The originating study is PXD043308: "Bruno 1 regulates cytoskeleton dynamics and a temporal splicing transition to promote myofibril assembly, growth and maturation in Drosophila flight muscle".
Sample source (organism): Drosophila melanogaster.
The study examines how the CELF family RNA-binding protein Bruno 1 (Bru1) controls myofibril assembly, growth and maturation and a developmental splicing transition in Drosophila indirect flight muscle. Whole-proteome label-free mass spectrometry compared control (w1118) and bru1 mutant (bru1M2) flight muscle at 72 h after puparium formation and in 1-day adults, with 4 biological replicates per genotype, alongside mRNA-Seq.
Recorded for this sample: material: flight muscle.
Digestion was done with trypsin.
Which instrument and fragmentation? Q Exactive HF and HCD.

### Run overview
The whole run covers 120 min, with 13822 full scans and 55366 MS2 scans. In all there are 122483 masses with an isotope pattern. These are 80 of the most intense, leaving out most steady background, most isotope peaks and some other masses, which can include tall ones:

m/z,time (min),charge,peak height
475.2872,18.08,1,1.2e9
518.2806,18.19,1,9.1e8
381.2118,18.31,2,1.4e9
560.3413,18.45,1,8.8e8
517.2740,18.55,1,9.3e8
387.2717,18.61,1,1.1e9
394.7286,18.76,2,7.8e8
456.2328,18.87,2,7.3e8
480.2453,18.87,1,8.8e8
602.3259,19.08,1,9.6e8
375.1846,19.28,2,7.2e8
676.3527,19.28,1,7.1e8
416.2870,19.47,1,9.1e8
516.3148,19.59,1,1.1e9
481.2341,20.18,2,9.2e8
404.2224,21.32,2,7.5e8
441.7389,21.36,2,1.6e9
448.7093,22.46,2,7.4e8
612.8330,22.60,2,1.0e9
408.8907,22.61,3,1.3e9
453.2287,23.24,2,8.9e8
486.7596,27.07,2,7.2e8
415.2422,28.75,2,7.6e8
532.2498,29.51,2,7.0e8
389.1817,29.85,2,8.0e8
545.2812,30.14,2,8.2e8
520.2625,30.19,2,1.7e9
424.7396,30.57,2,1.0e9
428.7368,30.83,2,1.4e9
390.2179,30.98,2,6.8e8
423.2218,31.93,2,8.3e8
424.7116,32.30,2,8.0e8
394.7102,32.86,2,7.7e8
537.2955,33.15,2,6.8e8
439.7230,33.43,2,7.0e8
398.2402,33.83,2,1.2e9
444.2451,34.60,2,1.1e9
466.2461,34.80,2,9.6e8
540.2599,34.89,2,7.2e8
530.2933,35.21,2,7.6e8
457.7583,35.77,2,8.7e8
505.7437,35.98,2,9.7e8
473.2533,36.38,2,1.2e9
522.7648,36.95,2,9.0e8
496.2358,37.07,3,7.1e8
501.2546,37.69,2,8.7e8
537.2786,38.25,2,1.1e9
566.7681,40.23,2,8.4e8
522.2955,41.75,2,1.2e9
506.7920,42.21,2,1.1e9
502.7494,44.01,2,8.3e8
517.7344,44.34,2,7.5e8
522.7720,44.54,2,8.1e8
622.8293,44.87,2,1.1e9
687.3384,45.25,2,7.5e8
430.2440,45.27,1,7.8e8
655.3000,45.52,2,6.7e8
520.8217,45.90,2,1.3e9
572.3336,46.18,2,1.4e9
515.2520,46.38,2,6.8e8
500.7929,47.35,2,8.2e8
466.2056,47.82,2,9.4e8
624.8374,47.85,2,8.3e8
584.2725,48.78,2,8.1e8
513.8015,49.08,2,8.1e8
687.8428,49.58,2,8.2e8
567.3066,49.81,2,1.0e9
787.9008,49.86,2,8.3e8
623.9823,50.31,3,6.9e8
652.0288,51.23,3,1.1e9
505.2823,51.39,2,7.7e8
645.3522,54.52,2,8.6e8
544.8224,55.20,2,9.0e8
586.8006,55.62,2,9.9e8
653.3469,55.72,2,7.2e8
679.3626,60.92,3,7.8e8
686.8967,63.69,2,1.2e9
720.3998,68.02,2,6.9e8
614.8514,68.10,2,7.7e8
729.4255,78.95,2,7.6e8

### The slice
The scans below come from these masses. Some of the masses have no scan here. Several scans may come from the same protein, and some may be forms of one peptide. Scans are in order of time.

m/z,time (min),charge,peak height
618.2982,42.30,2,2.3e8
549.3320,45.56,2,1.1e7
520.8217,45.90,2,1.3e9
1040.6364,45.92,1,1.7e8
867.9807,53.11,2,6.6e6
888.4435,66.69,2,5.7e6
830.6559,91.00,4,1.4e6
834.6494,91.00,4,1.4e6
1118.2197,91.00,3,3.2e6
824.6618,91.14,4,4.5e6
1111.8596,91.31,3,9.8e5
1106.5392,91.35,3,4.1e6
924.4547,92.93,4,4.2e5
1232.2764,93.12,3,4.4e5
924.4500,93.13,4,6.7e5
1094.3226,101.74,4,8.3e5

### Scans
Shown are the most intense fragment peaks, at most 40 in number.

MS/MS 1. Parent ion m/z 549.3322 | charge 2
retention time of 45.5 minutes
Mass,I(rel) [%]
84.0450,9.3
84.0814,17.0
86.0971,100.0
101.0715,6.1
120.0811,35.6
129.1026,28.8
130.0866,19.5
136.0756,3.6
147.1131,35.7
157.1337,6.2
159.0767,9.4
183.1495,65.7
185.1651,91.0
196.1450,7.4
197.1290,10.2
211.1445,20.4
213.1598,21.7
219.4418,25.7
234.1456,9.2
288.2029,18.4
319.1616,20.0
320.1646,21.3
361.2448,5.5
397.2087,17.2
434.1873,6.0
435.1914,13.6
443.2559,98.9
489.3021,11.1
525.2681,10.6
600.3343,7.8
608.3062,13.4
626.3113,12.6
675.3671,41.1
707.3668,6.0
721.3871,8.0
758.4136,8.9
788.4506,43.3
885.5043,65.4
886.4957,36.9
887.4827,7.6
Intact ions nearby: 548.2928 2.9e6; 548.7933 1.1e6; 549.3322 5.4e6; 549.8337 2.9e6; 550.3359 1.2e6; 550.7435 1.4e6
Shortlist:
1. LVPLE(cam)QTIK | 90%
Peak annotations: Imm-Q-NH3 = 84.0450, Imm-K-NH3 = 84.0814, Imm-L/I = 86.0971, Imm-Q = 101.0715, y1-H2O = 129.1026, y1-NH3 = 130.0866, y1 = 147.1131, int PL-CO = 183.1495, a2 = 185.1651, int VP = 197.1290, int PL = 211.1445, b2 = 213.1598, y3 = 361.2448, int PLE(cam) = 397.2087, y7(2+) = 443.2559, y4 = 489.3021, int PLE(cam)Q = 525.2681, int PLE(cam)QT = 626.3113, y5 = 675.3671, y6 = 788.4506, y7 = 885.5043

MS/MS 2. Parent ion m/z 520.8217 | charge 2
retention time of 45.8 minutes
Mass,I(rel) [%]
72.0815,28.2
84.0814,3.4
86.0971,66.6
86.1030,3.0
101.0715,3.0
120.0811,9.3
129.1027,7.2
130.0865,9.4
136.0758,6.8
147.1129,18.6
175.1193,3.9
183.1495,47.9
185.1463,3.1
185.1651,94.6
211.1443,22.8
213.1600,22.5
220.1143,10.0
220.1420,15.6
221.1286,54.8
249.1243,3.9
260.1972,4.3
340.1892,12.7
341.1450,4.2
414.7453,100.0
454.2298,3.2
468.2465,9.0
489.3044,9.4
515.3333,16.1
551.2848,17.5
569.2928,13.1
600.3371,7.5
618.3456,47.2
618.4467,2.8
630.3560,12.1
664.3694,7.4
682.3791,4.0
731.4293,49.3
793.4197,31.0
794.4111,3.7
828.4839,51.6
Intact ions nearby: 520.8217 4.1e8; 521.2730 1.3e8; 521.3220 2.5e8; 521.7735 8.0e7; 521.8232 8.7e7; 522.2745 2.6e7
Compared with scan 1, the neutral mass is about 57.02 Da lighter. The peaks in common include that scan's b2, y1 and y4. Moved by the same mass, divided by the ion's charge: scan 1's y5 to 618.3456, y6 to 731.4293, y7 to 828.4839, y7(2+) to 414.7453.
Shortlist:
1. LVPLEQTIK | 99%
Peak annotations: Imm-V = 72.0815, Imm-K-NH3 = 84.0814, Imm-L/I = 86.0971, Imm-Q = 101.0715, y1-H2O = 129.1027, y1-NH3 = 130.0865, y1 = 147.1129, int PL-CO = 183.1495, a2 = 185.1651, int PL = 211.1443, b2 = 213.1600, y2 = 260.1972, int PLE = 340.1892, y7(2+) = 414.7453, int PLEQ = 468.2465, y4 = 489.3044, int PLEQT = 569.2928, y5-H2O = 600.3371, y5 = 618.3456, int PLEQTI = 682.3791, y6 = 731.4293, y7 = 828.4839

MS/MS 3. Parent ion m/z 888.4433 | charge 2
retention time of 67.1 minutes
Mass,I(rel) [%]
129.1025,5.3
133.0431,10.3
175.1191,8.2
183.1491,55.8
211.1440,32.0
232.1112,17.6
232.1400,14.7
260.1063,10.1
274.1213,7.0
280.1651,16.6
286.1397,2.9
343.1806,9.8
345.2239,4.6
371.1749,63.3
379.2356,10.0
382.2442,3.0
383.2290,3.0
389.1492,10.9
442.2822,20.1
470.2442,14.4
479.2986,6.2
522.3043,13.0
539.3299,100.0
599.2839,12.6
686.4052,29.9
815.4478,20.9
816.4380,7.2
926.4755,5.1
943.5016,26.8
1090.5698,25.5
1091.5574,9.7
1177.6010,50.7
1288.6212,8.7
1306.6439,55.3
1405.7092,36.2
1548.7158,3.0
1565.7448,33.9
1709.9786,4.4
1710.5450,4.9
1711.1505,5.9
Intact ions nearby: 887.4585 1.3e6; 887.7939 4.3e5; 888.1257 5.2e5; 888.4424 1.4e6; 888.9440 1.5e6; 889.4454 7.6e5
Shortlist: none found

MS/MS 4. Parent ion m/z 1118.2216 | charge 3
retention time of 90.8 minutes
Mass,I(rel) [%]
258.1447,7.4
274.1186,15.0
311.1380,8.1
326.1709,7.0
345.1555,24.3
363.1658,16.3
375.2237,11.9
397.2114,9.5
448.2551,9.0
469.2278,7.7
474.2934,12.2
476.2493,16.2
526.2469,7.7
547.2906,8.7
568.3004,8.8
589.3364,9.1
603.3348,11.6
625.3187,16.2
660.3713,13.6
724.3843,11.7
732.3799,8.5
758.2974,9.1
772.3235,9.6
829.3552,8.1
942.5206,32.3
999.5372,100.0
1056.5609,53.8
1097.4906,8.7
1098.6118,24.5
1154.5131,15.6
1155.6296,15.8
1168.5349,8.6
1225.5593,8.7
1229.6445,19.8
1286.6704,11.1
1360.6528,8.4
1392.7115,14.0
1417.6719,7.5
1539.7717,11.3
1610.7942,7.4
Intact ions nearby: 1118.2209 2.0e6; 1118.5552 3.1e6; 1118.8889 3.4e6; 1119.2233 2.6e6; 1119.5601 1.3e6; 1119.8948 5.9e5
Shortlist:
1. GFSAILAGDYDH(cam)LPEVAFYMVGPIEEVVEK | 45%
2. GFSAILAGDYDHLPE(cam)VAFYMVGPIEEVVEK | 20%
These differ only in where the modification sits.
Peak annotations (top candidate): y2-H2O = 258.1447, b3-H2O = 274.1186, int FY = 311.1380, int PEV = 326.1709, b4-H2O = 345.1555, b4 = 363.1658, y3 = 375.2237, int PEVA = 397.2114, a5 = 448.2551, int PIEE = 469.2278, y4 = 474.2934, b5 = 476.2493, int PIEEV = 568.3004, b6 = 589.3364, y5 = 603.3348, b7 = 660.3713, y6 = 732.3799, y8 = 942.5206, y9 = 999.5372, y10 = 1098.6118, y11 = 1229.6445, y12 = 1392.7115, b13 = 1417.6719, y13 = 1539.7717, y14 = 1610.7942

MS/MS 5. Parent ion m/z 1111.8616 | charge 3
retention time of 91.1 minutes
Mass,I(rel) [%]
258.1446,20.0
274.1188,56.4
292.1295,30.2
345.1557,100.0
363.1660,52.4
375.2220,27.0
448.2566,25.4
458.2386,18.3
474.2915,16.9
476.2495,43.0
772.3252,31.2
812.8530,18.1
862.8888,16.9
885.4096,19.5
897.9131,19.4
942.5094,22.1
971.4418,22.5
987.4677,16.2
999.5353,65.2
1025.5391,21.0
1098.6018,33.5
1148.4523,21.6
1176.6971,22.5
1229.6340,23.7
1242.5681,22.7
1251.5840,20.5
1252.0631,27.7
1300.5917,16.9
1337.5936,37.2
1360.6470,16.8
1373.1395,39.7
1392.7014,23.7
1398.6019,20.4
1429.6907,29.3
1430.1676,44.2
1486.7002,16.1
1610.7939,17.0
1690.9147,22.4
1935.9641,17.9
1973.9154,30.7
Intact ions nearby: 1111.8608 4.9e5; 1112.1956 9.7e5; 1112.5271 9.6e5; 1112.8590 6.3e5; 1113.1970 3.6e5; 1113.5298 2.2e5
Shortlist:
1. GFSAILAGDYDHLPEVAFYMVGPIEEVVEK, carrying a calcium ion in place of two protons (+37.947 Da) at an undetermined site | 90%
Peak annotations: y2-H2O = 258.1446, b3-H2O = 274.1188, b3 = 292.1295, b4-H2O = 345.1557, b4 = 363.1660, y3 = 375.2220, a5 = 448.2566, b5-H2O = 458.2386, y4 = 474.2915, b5 = 476.2495, b15(2+) = 812.8530, b17(2+) = 897.9131, y8 = 942.5094, b18(2+) = 971.4418, y9 = 999.5353, y10 = 1098.6018, b11 = 1148.4523, y11 = 1229.6340, y21-H2O(2+) = 1242.5681, y21(2+) = 1251.5840, y22-NH3(2+) = 1300.5917, y23(2+) = 1337.5936, y24(2+) = 1373.1395, y12 = 1392.7014, b13 = 1398.6019, y25(2+) = 1429.6907, y14 = 1610.7939, y17 = 1935.9641

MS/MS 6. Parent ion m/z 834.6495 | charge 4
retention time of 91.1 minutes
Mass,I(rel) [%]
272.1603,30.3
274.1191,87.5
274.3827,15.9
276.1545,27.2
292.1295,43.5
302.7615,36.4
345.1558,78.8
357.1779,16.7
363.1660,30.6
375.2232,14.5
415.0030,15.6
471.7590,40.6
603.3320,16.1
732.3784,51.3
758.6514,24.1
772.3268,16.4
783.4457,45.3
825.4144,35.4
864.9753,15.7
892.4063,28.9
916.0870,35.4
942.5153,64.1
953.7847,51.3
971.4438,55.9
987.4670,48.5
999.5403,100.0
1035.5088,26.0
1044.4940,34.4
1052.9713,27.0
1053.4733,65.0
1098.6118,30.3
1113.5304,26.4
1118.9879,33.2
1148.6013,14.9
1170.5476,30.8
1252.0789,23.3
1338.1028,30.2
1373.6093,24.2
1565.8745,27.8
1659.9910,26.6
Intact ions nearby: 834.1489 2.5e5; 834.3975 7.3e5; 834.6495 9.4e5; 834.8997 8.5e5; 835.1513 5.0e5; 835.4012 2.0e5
Shortlist:
1. GFSAILAGDYDHLPEVAFYM(ox)VGPIEEVVEK with an aluminium ion in place of three protons (+23.958 Da) (unlocalised) | 40%
Peak annotations: int SAI = 272.1603, b3-H2O = 274.1191, y2 = 276.1545, b3 = 292.1295, b4-H2O = 345.1558, int LAGD = 357.1779, b4 = 363.1660, y3 = 375.2232, y8(2+) = 471.7590, y5 = 603.3320, y6 = 732.3784, y8 = 942.5153, y9 = 999.5403, y28(3+) = 1044.4940, y10 = 1098.6118, y19(2+) = 1113.5304

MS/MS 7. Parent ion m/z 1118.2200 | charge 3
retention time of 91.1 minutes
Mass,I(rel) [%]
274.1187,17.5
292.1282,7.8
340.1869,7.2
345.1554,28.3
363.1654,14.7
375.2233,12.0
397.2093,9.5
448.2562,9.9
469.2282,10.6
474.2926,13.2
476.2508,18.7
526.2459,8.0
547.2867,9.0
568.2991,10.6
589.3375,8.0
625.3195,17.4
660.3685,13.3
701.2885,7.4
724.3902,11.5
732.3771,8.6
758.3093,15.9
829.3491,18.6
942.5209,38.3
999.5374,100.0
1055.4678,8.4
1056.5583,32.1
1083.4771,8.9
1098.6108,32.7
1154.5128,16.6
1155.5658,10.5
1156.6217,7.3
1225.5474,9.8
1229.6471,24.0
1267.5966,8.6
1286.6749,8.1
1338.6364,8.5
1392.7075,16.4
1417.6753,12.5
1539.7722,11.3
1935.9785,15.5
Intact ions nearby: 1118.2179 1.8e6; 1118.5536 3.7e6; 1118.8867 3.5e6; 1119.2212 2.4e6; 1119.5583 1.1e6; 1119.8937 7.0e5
Against scan 5, this peptide measures about 19.08 Da heavier. Recurring here: scan 5's y3, y4, y8, y9, y10, y11, y12 and y17. Shifted by that mass: scan 5's b13 to 1417.6753.
Shortlist:
1. GFSAILAGDYDH(cam)LPEVAFYMVGPIEEVVEK | 65%
2. GFSAILAGD(cam)YDHLPEVAFYMVGPIEEVVEK | 5%
3. GFSAILAGDYD(cam)HLPEVAFYMVGPIEEVVEK | 5%
These differ only in where the modification sits.
Peak annotations (top candidate): b3-H2O = 274.1187, b3 = 292.1282, int LPE = 340.1869, b4-H2O = 345.1554, b4 = 363.1654, y3 = 375.2233, int PEVA = 397.2093, a5 = 448.2562, int PIEE = 469.2282, y4 = 474.2926, b5 = 476.2508, int PIEEV = 568.2991, b6 = 589.3375, b7 = 660.3685, y6 = 732.3771, y8 = 942.5209, y9 = 999.5374, y10 = 1098.6108, y11 = 1229.6471, y23-NH3(2+) = 1338.6364, y12 = 1392.7075, b13 = 1417.6753, y13 = 1539.7722, y17 = 1935.9785

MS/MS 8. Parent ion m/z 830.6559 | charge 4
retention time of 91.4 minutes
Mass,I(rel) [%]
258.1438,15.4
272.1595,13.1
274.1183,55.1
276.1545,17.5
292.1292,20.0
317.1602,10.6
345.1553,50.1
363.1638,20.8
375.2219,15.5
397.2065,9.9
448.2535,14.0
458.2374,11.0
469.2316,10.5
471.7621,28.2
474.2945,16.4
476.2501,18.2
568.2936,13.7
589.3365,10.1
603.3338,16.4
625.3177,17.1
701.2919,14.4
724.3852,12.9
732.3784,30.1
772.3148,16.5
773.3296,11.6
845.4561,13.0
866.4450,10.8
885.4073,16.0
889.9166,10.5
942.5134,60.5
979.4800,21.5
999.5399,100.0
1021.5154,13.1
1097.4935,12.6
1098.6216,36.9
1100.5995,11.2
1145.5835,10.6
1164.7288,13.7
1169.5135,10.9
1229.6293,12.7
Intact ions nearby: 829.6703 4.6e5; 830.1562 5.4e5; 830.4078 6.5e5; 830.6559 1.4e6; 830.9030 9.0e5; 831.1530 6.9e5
Shortlist:
1. GFSAILAGDYDHLPEVAFYMVGPIEEVVEK, carrying an aluminium ion in place of three protons (+23.958 Da) at an undetermined site | 40%
Peak annotations: y2-H2O = 258.1438, int SAI = 272.1595, b3-H2O = 274.1183, y2 = 276.1545, b3 = 292.1292, b4-H2O = 345.1553, b4 = 363.1638, y3 = 375.2219, int PEVA = 397.2065, a5 = 448.2535, b5-H2O = 458.2374, int PIEE = 469.2316, y8(2+) = 471.7621, y4 = 474.2945, b5 = 476.2501, int PIEEV = 568.2936, b6 = 589.3365, y5 = 603.3338, y6 = 732.3784, y7 = 845.4561, y8 = 942.5134, y9 = 999.5399, y10 = 1098.6216, y11 = 1229.6293

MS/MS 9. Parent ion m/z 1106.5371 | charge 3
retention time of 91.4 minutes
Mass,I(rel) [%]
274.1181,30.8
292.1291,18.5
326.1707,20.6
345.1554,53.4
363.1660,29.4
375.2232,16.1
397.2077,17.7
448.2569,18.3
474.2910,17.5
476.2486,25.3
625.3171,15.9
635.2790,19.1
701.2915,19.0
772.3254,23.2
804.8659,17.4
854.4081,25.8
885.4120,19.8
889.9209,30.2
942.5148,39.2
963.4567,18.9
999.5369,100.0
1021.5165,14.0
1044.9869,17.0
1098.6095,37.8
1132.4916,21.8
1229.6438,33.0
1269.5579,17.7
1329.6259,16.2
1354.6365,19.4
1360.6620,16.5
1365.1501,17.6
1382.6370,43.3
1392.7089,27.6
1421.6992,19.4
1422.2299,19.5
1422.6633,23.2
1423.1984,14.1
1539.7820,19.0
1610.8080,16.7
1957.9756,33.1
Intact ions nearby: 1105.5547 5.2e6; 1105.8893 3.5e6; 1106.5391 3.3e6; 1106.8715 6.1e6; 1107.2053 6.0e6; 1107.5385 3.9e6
Relative to scan 5, this peptide measures about 15.97 Da lighter. Shared peaks include scan 5's y3, y4, y8, y9, y10, y11, y12 and y14. Moved by the same mass, divided by the ion's charge: that scan's b11 to 1132.4916, b13 to 1382.6370, b15(2+) to 804.8659, b17(2+) to 889.9209, b18(2+) to 963.4567.
Shortlist:
1. GFSAILAGDYDHLPEVAFYMVGPIEEVVEK plus a sodium ion in place of a proton (+21.982 Da), site not determined | 90%
Peak annotations: b3-H2O = 274.1181, b3 = 292.1291, int PEV = 326.1707, b4-H2O = 345.1554, b4 = 363.1660, y3 = 375.2232, int PEVA = 397.2077, a5 = 448.2569, y4 = 474.2910, b5 = 476.2486, b12(2+) = 635.2790, b15(2+) = 804.8659, b9 = 854.4081, b17(2+) = 889.9209, y8 = 942.5148, b18(2+) = 963.4567, y9 = 999.5369, b19(2+) = 1044.9869, y10 = 1098.6095, b11 = 1132.4916, y11 = 1229.6438, b12 = 1269.5579, y23(2+) = 1329.6259, a13 = 1354.6365, y24(2+) = 1365.1501, b13 = 1382.6370, y12 = 1392.7089, b26(2+) = 1422.6633, y13 = 1539.7820, y14 = 1610.8080

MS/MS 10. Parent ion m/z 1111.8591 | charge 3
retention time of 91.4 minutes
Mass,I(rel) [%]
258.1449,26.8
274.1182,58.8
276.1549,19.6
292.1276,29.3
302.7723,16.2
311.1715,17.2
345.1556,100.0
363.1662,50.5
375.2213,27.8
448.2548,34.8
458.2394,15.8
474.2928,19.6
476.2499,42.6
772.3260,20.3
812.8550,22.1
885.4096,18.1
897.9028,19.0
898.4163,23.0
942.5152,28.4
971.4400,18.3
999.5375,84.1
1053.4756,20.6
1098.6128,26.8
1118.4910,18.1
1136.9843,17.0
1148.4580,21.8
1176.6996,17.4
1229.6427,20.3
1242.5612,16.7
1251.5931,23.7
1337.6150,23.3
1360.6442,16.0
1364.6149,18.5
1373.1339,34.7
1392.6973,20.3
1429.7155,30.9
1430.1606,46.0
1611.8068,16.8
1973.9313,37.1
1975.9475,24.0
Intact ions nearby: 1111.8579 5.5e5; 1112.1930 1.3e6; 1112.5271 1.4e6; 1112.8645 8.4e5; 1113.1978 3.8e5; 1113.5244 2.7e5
The same precursor as scan 5 and at about the same time. Recurring here: that scan's y8, y9, y10, y11, y12, y21(2+), y23(2+) and y24(2+).
Shortlist:
1. GFSAILAGDYDHLPEVAFYMVGPIEEVVEK and a calcium ion in place of two protons (+37.947 Da), position not fixed by the fragments | 90%
Peak annotations: y2-H2O = 258.1449, b3-H2O = 274.1182, y2 = 276.1549, b3 = 292.1276, b4-H2O = 345.1556, b4 = 363.1662, y3 = 375.2213, a5 = 448.2548, b5-H2O = 458.2394, y4 = 474.2928, b5 = 476.2499, b15(2+) = 812.8550, b17(2+) = 897.9028, y8 = 942.5152, b18(2+) = 971.4400, y9 = 999.5375, y10 = 1098.6128, b20(2+) = 1118.4910, b11 = 1148.4580, y11 = 1229.6427, y21-H2O(2+) = 1242.5612, y21(2+) = 1251.5931, y23(2+) = 1337.6150, y24-NH3(2+) = 1364.6149, y24(2+) = 1373.1339, y12 = 1392.6973

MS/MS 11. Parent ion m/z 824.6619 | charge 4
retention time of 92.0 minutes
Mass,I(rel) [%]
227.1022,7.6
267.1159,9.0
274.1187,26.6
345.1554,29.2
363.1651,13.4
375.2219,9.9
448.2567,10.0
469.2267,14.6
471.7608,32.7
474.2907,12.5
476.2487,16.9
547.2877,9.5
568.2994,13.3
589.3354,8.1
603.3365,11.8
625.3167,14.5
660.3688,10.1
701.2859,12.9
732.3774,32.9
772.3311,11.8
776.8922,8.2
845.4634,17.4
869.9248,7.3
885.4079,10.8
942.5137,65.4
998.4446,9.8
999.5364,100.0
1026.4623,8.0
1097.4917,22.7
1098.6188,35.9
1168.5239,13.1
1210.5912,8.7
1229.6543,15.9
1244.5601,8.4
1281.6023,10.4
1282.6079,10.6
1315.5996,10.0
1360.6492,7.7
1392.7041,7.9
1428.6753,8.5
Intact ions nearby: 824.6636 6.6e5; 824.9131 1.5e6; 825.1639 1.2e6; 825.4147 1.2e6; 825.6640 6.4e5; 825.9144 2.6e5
Relative to scan 9, the neutral mass is about 21.97 Da lighter. Shared peaks include scan 9's b5, y3, y4, y8, y9, y10, y11 and y12. Moved by the same mass: scan 9's b13 to 1360.6492.
Shortlist:
1. GFSAILAGDYDHLPEVAFYMVGPIEEVVEK | 99%
Peak annotations: int PE = 227.1022, b3-H2O = 274.1187, b4-H2O = 345.1554, b4 = 363.1651, y3 = 375.2219, a5 = 448.2567, int PIEE = 469.2267, y8(2+) = 471.7608, y4 = 474.2907, b5 = 476.2487, int PIEEV = 568.2994, b6 = 589.3354, y5 = 603.3365, b7 = 660.3688, y6 = 732.3774, y7 = 845.4634, b17-H2O(2+) = 869.9248, y8 = 942.5137, y9 = 999.5364, y10 = 1098.6188, y11 = 1229.6543, y22-NH3(2+) = 1281.6023, b24(2+) = 1282.6079, b13 = 1360.6492, y12 = 1392.7041

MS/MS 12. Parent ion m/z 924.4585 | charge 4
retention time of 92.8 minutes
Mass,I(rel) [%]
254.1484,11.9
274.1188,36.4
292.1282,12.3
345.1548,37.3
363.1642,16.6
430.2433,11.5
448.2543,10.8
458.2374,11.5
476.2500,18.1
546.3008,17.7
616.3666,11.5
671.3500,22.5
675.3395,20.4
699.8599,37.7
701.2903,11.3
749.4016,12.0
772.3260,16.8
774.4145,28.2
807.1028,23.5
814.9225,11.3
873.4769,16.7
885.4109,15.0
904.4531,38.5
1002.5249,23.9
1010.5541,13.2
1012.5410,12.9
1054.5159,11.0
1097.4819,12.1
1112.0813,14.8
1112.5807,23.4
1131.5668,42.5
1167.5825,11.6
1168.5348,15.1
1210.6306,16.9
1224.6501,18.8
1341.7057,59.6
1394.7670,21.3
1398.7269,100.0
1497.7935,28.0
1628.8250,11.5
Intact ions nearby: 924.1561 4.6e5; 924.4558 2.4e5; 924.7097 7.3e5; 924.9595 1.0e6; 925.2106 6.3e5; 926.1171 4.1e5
Shortlist:
1. GFSAILAGDYDHLPEVAFYMVGPIEEVVEK(cam)ADR | 35%
Peak annotations: int VGP = 254.1484, b3-H2O = 274.1188, b3 = 292.1282, b4-H2O = 345.1548, b4 = 363.1642, a5 = 448.2543, b5-H2O = 458.2374, b5 = 476.2500, y4 = 546.3008, y11(2+) = 671.3500, y5 = 675.3395, y12(2+) = 699.8599, y13(2+) = 749.4016, y6 = 774.4145, y14(2+) = 814.9225, y7 = 873.4769, y8 = 1002.5249, y9 = 1131.5668, y21(2+) = 1224.6501, y11 = 1341.7057, y12 = 1398.7269, y13 = 1497.7935, y14 = 1628.8250

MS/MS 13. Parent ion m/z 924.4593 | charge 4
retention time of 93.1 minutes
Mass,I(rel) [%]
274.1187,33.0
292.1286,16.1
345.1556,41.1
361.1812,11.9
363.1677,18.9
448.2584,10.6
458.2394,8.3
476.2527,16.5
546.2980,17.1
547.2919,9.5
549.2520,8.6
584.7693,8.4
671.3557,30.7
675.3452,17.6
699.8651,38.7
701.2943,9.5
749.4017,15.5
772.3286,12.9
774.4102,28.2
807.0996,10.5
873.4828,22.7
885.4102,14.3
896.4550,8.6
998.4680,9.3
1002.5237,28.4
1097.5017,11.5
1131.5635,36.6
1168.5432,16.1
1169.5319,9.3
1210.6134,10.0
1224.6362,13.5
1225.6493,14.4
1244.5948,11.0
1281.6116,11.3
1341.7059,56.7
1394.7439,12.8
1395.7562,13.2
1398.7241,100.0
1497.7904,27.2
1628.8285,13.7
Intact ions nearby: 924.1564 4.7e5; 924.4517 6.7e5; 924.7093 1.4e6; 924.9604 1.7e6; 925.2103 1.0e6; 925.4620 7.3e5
Against scan 11, this peptide measures about 399.19 Da heavier. Shared peaks include that scan's b4 and b5. Shifted by that mass: that scan's y3 to 774.4102 (y6 here), y4 to 873.4828 (y7 here), y5 to 1002.5237 (y8 here), y6 to 1131.5635 (y9 here), y8 to 1341.7059 (y11 here).
Shortlist:
1. GFSAILAGDYDHLPEVAFYMVGPIEEVVEK(cam)ADR | 90%
Peak annotations: b3-H2O = 274.1187, b3 = 292.1286, b4-H2O = 345.1556, y3 = 361.1812, b4 = 363.1677, a5 = 448.2584, b5-H2O = 458.2394, b5 = 476.2527, y4 = 546.2980, y11(2+) = 671.3557, y5 = 675.3452, y12(2+) = 699.8651, y13(2+) = 749.4017, y6 = 774.4102, y7 = 873.4828, y15(2+) = 896.4550, y8 = 1002.5237, y9 = 1131.5635, b22-H2O(2+) = 1168.5432, y21(2+) = 1224.6362, y11 = 1341.7059, y12 = 1398.7241, y13 = 1497.7904, y14 = 1628.8285

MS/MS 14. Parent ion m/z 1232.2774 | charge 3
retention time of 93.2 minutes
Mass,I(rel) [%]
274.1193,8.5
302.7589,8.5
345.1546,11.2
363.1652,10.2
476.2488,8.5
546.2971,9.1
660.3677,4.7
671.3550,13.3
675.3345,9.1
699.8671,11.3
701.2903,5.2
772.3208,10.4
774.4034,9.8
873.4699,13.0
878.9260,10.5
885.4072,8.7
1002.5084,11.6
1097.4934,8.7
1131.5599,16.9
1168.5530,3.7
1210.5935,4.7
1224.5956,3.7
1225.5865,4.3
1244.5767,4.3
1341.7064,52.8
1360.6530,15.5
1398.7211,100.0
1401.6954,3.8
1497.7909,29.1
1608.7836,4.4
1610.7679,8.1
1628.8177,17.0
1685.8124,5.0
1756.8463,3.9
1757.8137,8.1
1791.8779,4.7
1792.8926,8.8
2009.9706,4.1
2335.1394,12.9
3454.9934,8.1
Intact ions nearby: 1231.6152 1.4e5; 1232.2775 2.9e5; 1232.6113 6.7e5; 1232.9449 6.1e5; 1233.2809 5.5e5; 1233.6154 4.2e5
Same neutral mass as scan 13, in a different charge state and at about the same time. The peaks in common include scan 13's y8, y9, y11, y11(2+), y12, y12(2+), y13 and y14.
Shortlist:
1. GFSAILAGDYDHLPEVAFYMVGPIEEVVEK(cam)ADR | 70%
Peak annotations: b3-H2O = 274.1193, b4-H2O = 345.1546, b4 = 363.1652, b5 = 476.2488, y4 = 546.2971, b7 = 660.3677, y11(2+) = 671.3550, y5 = 675.3345, y12(2+) = 699.8671, y6 = 774.4034, y7 = 873.4699, b17(2+) = 878.9260, y8 = 1002.5084, y9 = 1131.5599, b22-H2O(2+) = 1168.5530, y11 = 1341.7064, b13 = 1360.6530, y12 = 1398.7211, y13 = 1497.7909, y14 = 1628.8177, b16 = 1685.8124, b17 = 1756.8463, y15 = 1791.8779, y15 13C = 1792.8926, y17 = 2009.9706, y20 = 2335.1394

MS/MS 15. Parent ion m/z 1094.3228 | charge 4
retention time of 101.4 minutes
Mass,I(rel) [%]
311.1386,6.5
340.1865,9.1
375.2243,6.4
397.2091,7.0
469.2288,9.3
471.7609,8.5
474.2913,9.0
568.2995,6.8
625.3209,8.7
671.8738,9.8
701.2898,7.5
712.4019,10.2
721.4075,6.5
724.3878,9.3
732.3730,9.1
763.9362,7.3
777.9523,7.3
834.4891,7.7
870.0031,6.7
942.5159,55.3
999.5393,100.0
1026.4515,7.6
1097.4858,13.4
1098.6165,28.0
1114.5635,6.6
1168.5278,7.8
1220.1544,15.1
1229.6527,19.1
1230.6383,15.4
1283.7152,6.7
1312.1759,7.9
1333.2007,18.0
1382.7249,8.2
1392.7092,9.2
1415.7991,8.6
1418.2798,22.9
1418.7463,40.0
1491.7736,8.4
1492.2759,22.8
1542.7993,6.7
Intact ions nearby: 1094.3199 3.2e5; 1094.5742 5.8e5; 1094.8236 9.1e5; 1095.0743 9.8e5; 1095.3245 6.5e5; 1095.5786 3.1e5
Shortlist:
1. LVPLEQTIK(cam)GFSAILAGDYDHLPEVAFYMVGPIEEVVEK | 30%
Peak annotations: int FY = 311.1386, int PLE = 340.1865, y3 = 375.2243, int PEVA = 397.2091, int PIEE = 469.2288, y8(2+) = 471.7609, y4 = 474.2913, int PIEEV = 568.2995, b13-H2O(2+) = 712.4019, b13(2+) = 721.4075, y6 = 732.3730, b14(2+) = 777.9523, b15(2+) = 834.4891, b16(2+) = 870.0031, y8 = 942.5159, y9 = 999.5393, y10 = 1098.6165, b22(2+) = 1220.1544, y11 = 1229.6527, b11 = 1283.7152, b24(2+) = 1333.2007, b25(2+) = 1382.7249, y12 = 1392.7092, b27(2+) = 1491.7736, b27(2+) 13C = 1492.2759

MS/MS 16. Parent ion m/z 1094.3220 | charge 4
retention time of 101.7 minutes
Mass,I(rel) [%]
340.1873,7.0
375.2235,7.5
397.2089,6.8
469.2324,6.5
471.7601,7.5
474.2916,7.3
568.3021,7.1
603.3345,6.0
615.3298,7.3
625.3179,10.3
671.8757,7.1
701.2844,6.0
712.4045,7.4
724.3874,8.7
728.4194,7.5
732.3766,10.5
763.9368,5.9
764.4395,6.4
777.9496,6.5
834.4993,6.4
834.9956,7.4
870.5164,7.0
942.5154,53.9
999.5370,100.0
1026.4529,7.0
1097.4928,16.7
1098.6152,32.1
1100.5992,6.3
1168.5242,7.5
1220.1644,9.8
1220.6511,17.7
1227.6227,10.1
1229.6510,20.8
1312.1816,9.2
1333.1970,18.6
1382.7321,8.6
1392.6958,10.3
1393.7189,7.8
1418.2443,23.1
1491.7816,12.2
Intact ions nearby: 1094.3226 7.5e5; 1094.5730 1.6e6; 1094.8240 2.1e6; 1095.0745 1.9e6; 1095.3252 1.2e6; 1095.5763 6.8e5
Shortlist:
1. LVPLEQTIK(cam)GFSAILAGDYDHLPEVAFYMVGPIEEVVEK | 25%
Peak annotations: int PLE = 340.1873, y3 = 375.2235, int PEVA = 397.2089, int PIEE = 469.2324, y8(2+) = 471.7601, y4 = 474.2916, int PIEEV = 568.3021, y5 = 603.3345, y11(2+) = 615.3298, b13-H2O(2+) = 712.4045, y6 = 732.3766, b14(2+) = 777.9496, b15(2+) = 834.4993, b15(2+) 13C = 834.9956, y8 = 942.5154, y9 = 999.5370, y10 = 1098.6152, y11 = 1229.6510, b24(2+) = 1333.1970, b25(2+) = 1382.7321, y12 = 1392.6958, b26(2+) = 1418.2443, b27(2+) = 1491.7816

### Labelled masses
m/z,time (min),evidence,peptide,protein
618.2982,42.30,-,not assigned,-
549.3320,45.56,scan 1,LVPLE(cam)QTIK,ATPsynbeta
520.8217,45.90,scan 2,LVPLEQTIK,ATPsynbeta
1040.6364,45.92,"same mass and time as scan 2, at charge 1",LVPLEQTIK,ATPsynbeta
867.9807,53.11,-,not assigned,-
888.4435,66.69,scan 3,not assigned,-
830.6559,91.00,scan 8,"GFSAILAGDYDHLPEVAFYMVGPIEEVVEK plus an aluminium ion in place of three protons (+23.958 Da), site not determined (only a guess)","ATPsynbeta, if the peptide is right"
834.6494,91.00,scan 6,GFSAILAGDYDHLPEVAFYM(ox)VGPIEEVVEK with an aluminium ion in place of three protons (+23.958 Da); the site is not settled (only a guess),"ATPsynbeta, if the peptide is right"
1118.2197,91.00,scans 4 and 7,GFSAILAGDYDH(cam)LPEVAFYMVGPIEEVVEK (uncertain),"ATPsynbeta, if the peptide is right"
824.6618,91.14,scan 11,GFSAILAGDYDHLPEVAFYMVGPIEEVVEK,ATPsynbeta
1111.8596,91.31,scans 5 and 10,"GFSAILAGDYDHLPEVAFYMVGPIEEVVEK, carrying a calcium ion in place of two protons (+37.947 Da) at an undetermined site",ATPsynbeta
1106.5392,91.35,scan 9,"GFSAILAGDYDHLPEVAFYMVGPIEEVVEK, carrying a sodium ion in place of a proton (+21.982 Da) at an undetermined site",ATPsynbeta
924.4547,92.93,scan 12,GFSAILAGDYDHLPEVAFYMVGPIEEVVEK(cam)ADR (only a guess),"ATPsynbeta, if the peptide is right"
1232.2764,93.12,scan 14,GFSAILAGDYDHLPEVAFYMVGPIEEVVEK(cam)ADR (uncertain),"ATPsynbeta, if the peptide is right"
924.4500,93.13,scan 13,GFSAILAGDYDHLPEVAFYMVGPIEEVVEK(cam)ADR,ATPsynbeta
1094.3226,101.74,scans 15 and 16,LVPLEQTIK(cam)GFSAILAGDYDHLPEVAFYMVGPIEEVVEK (only a guess),"ATPsynbeta, if the peptide is right"

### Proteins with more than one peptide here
- Scans 1, 2, 5, 9, 10, 11 and 13: 3 peptides of ATP synthase subunit beta, mitochondrial (ATPsynbeta, Q05825). These scans cover residues 458-499 of its 505 residues. Scans 4, 6, 7, 8, 12, 14, 15 and 16 may belong here too.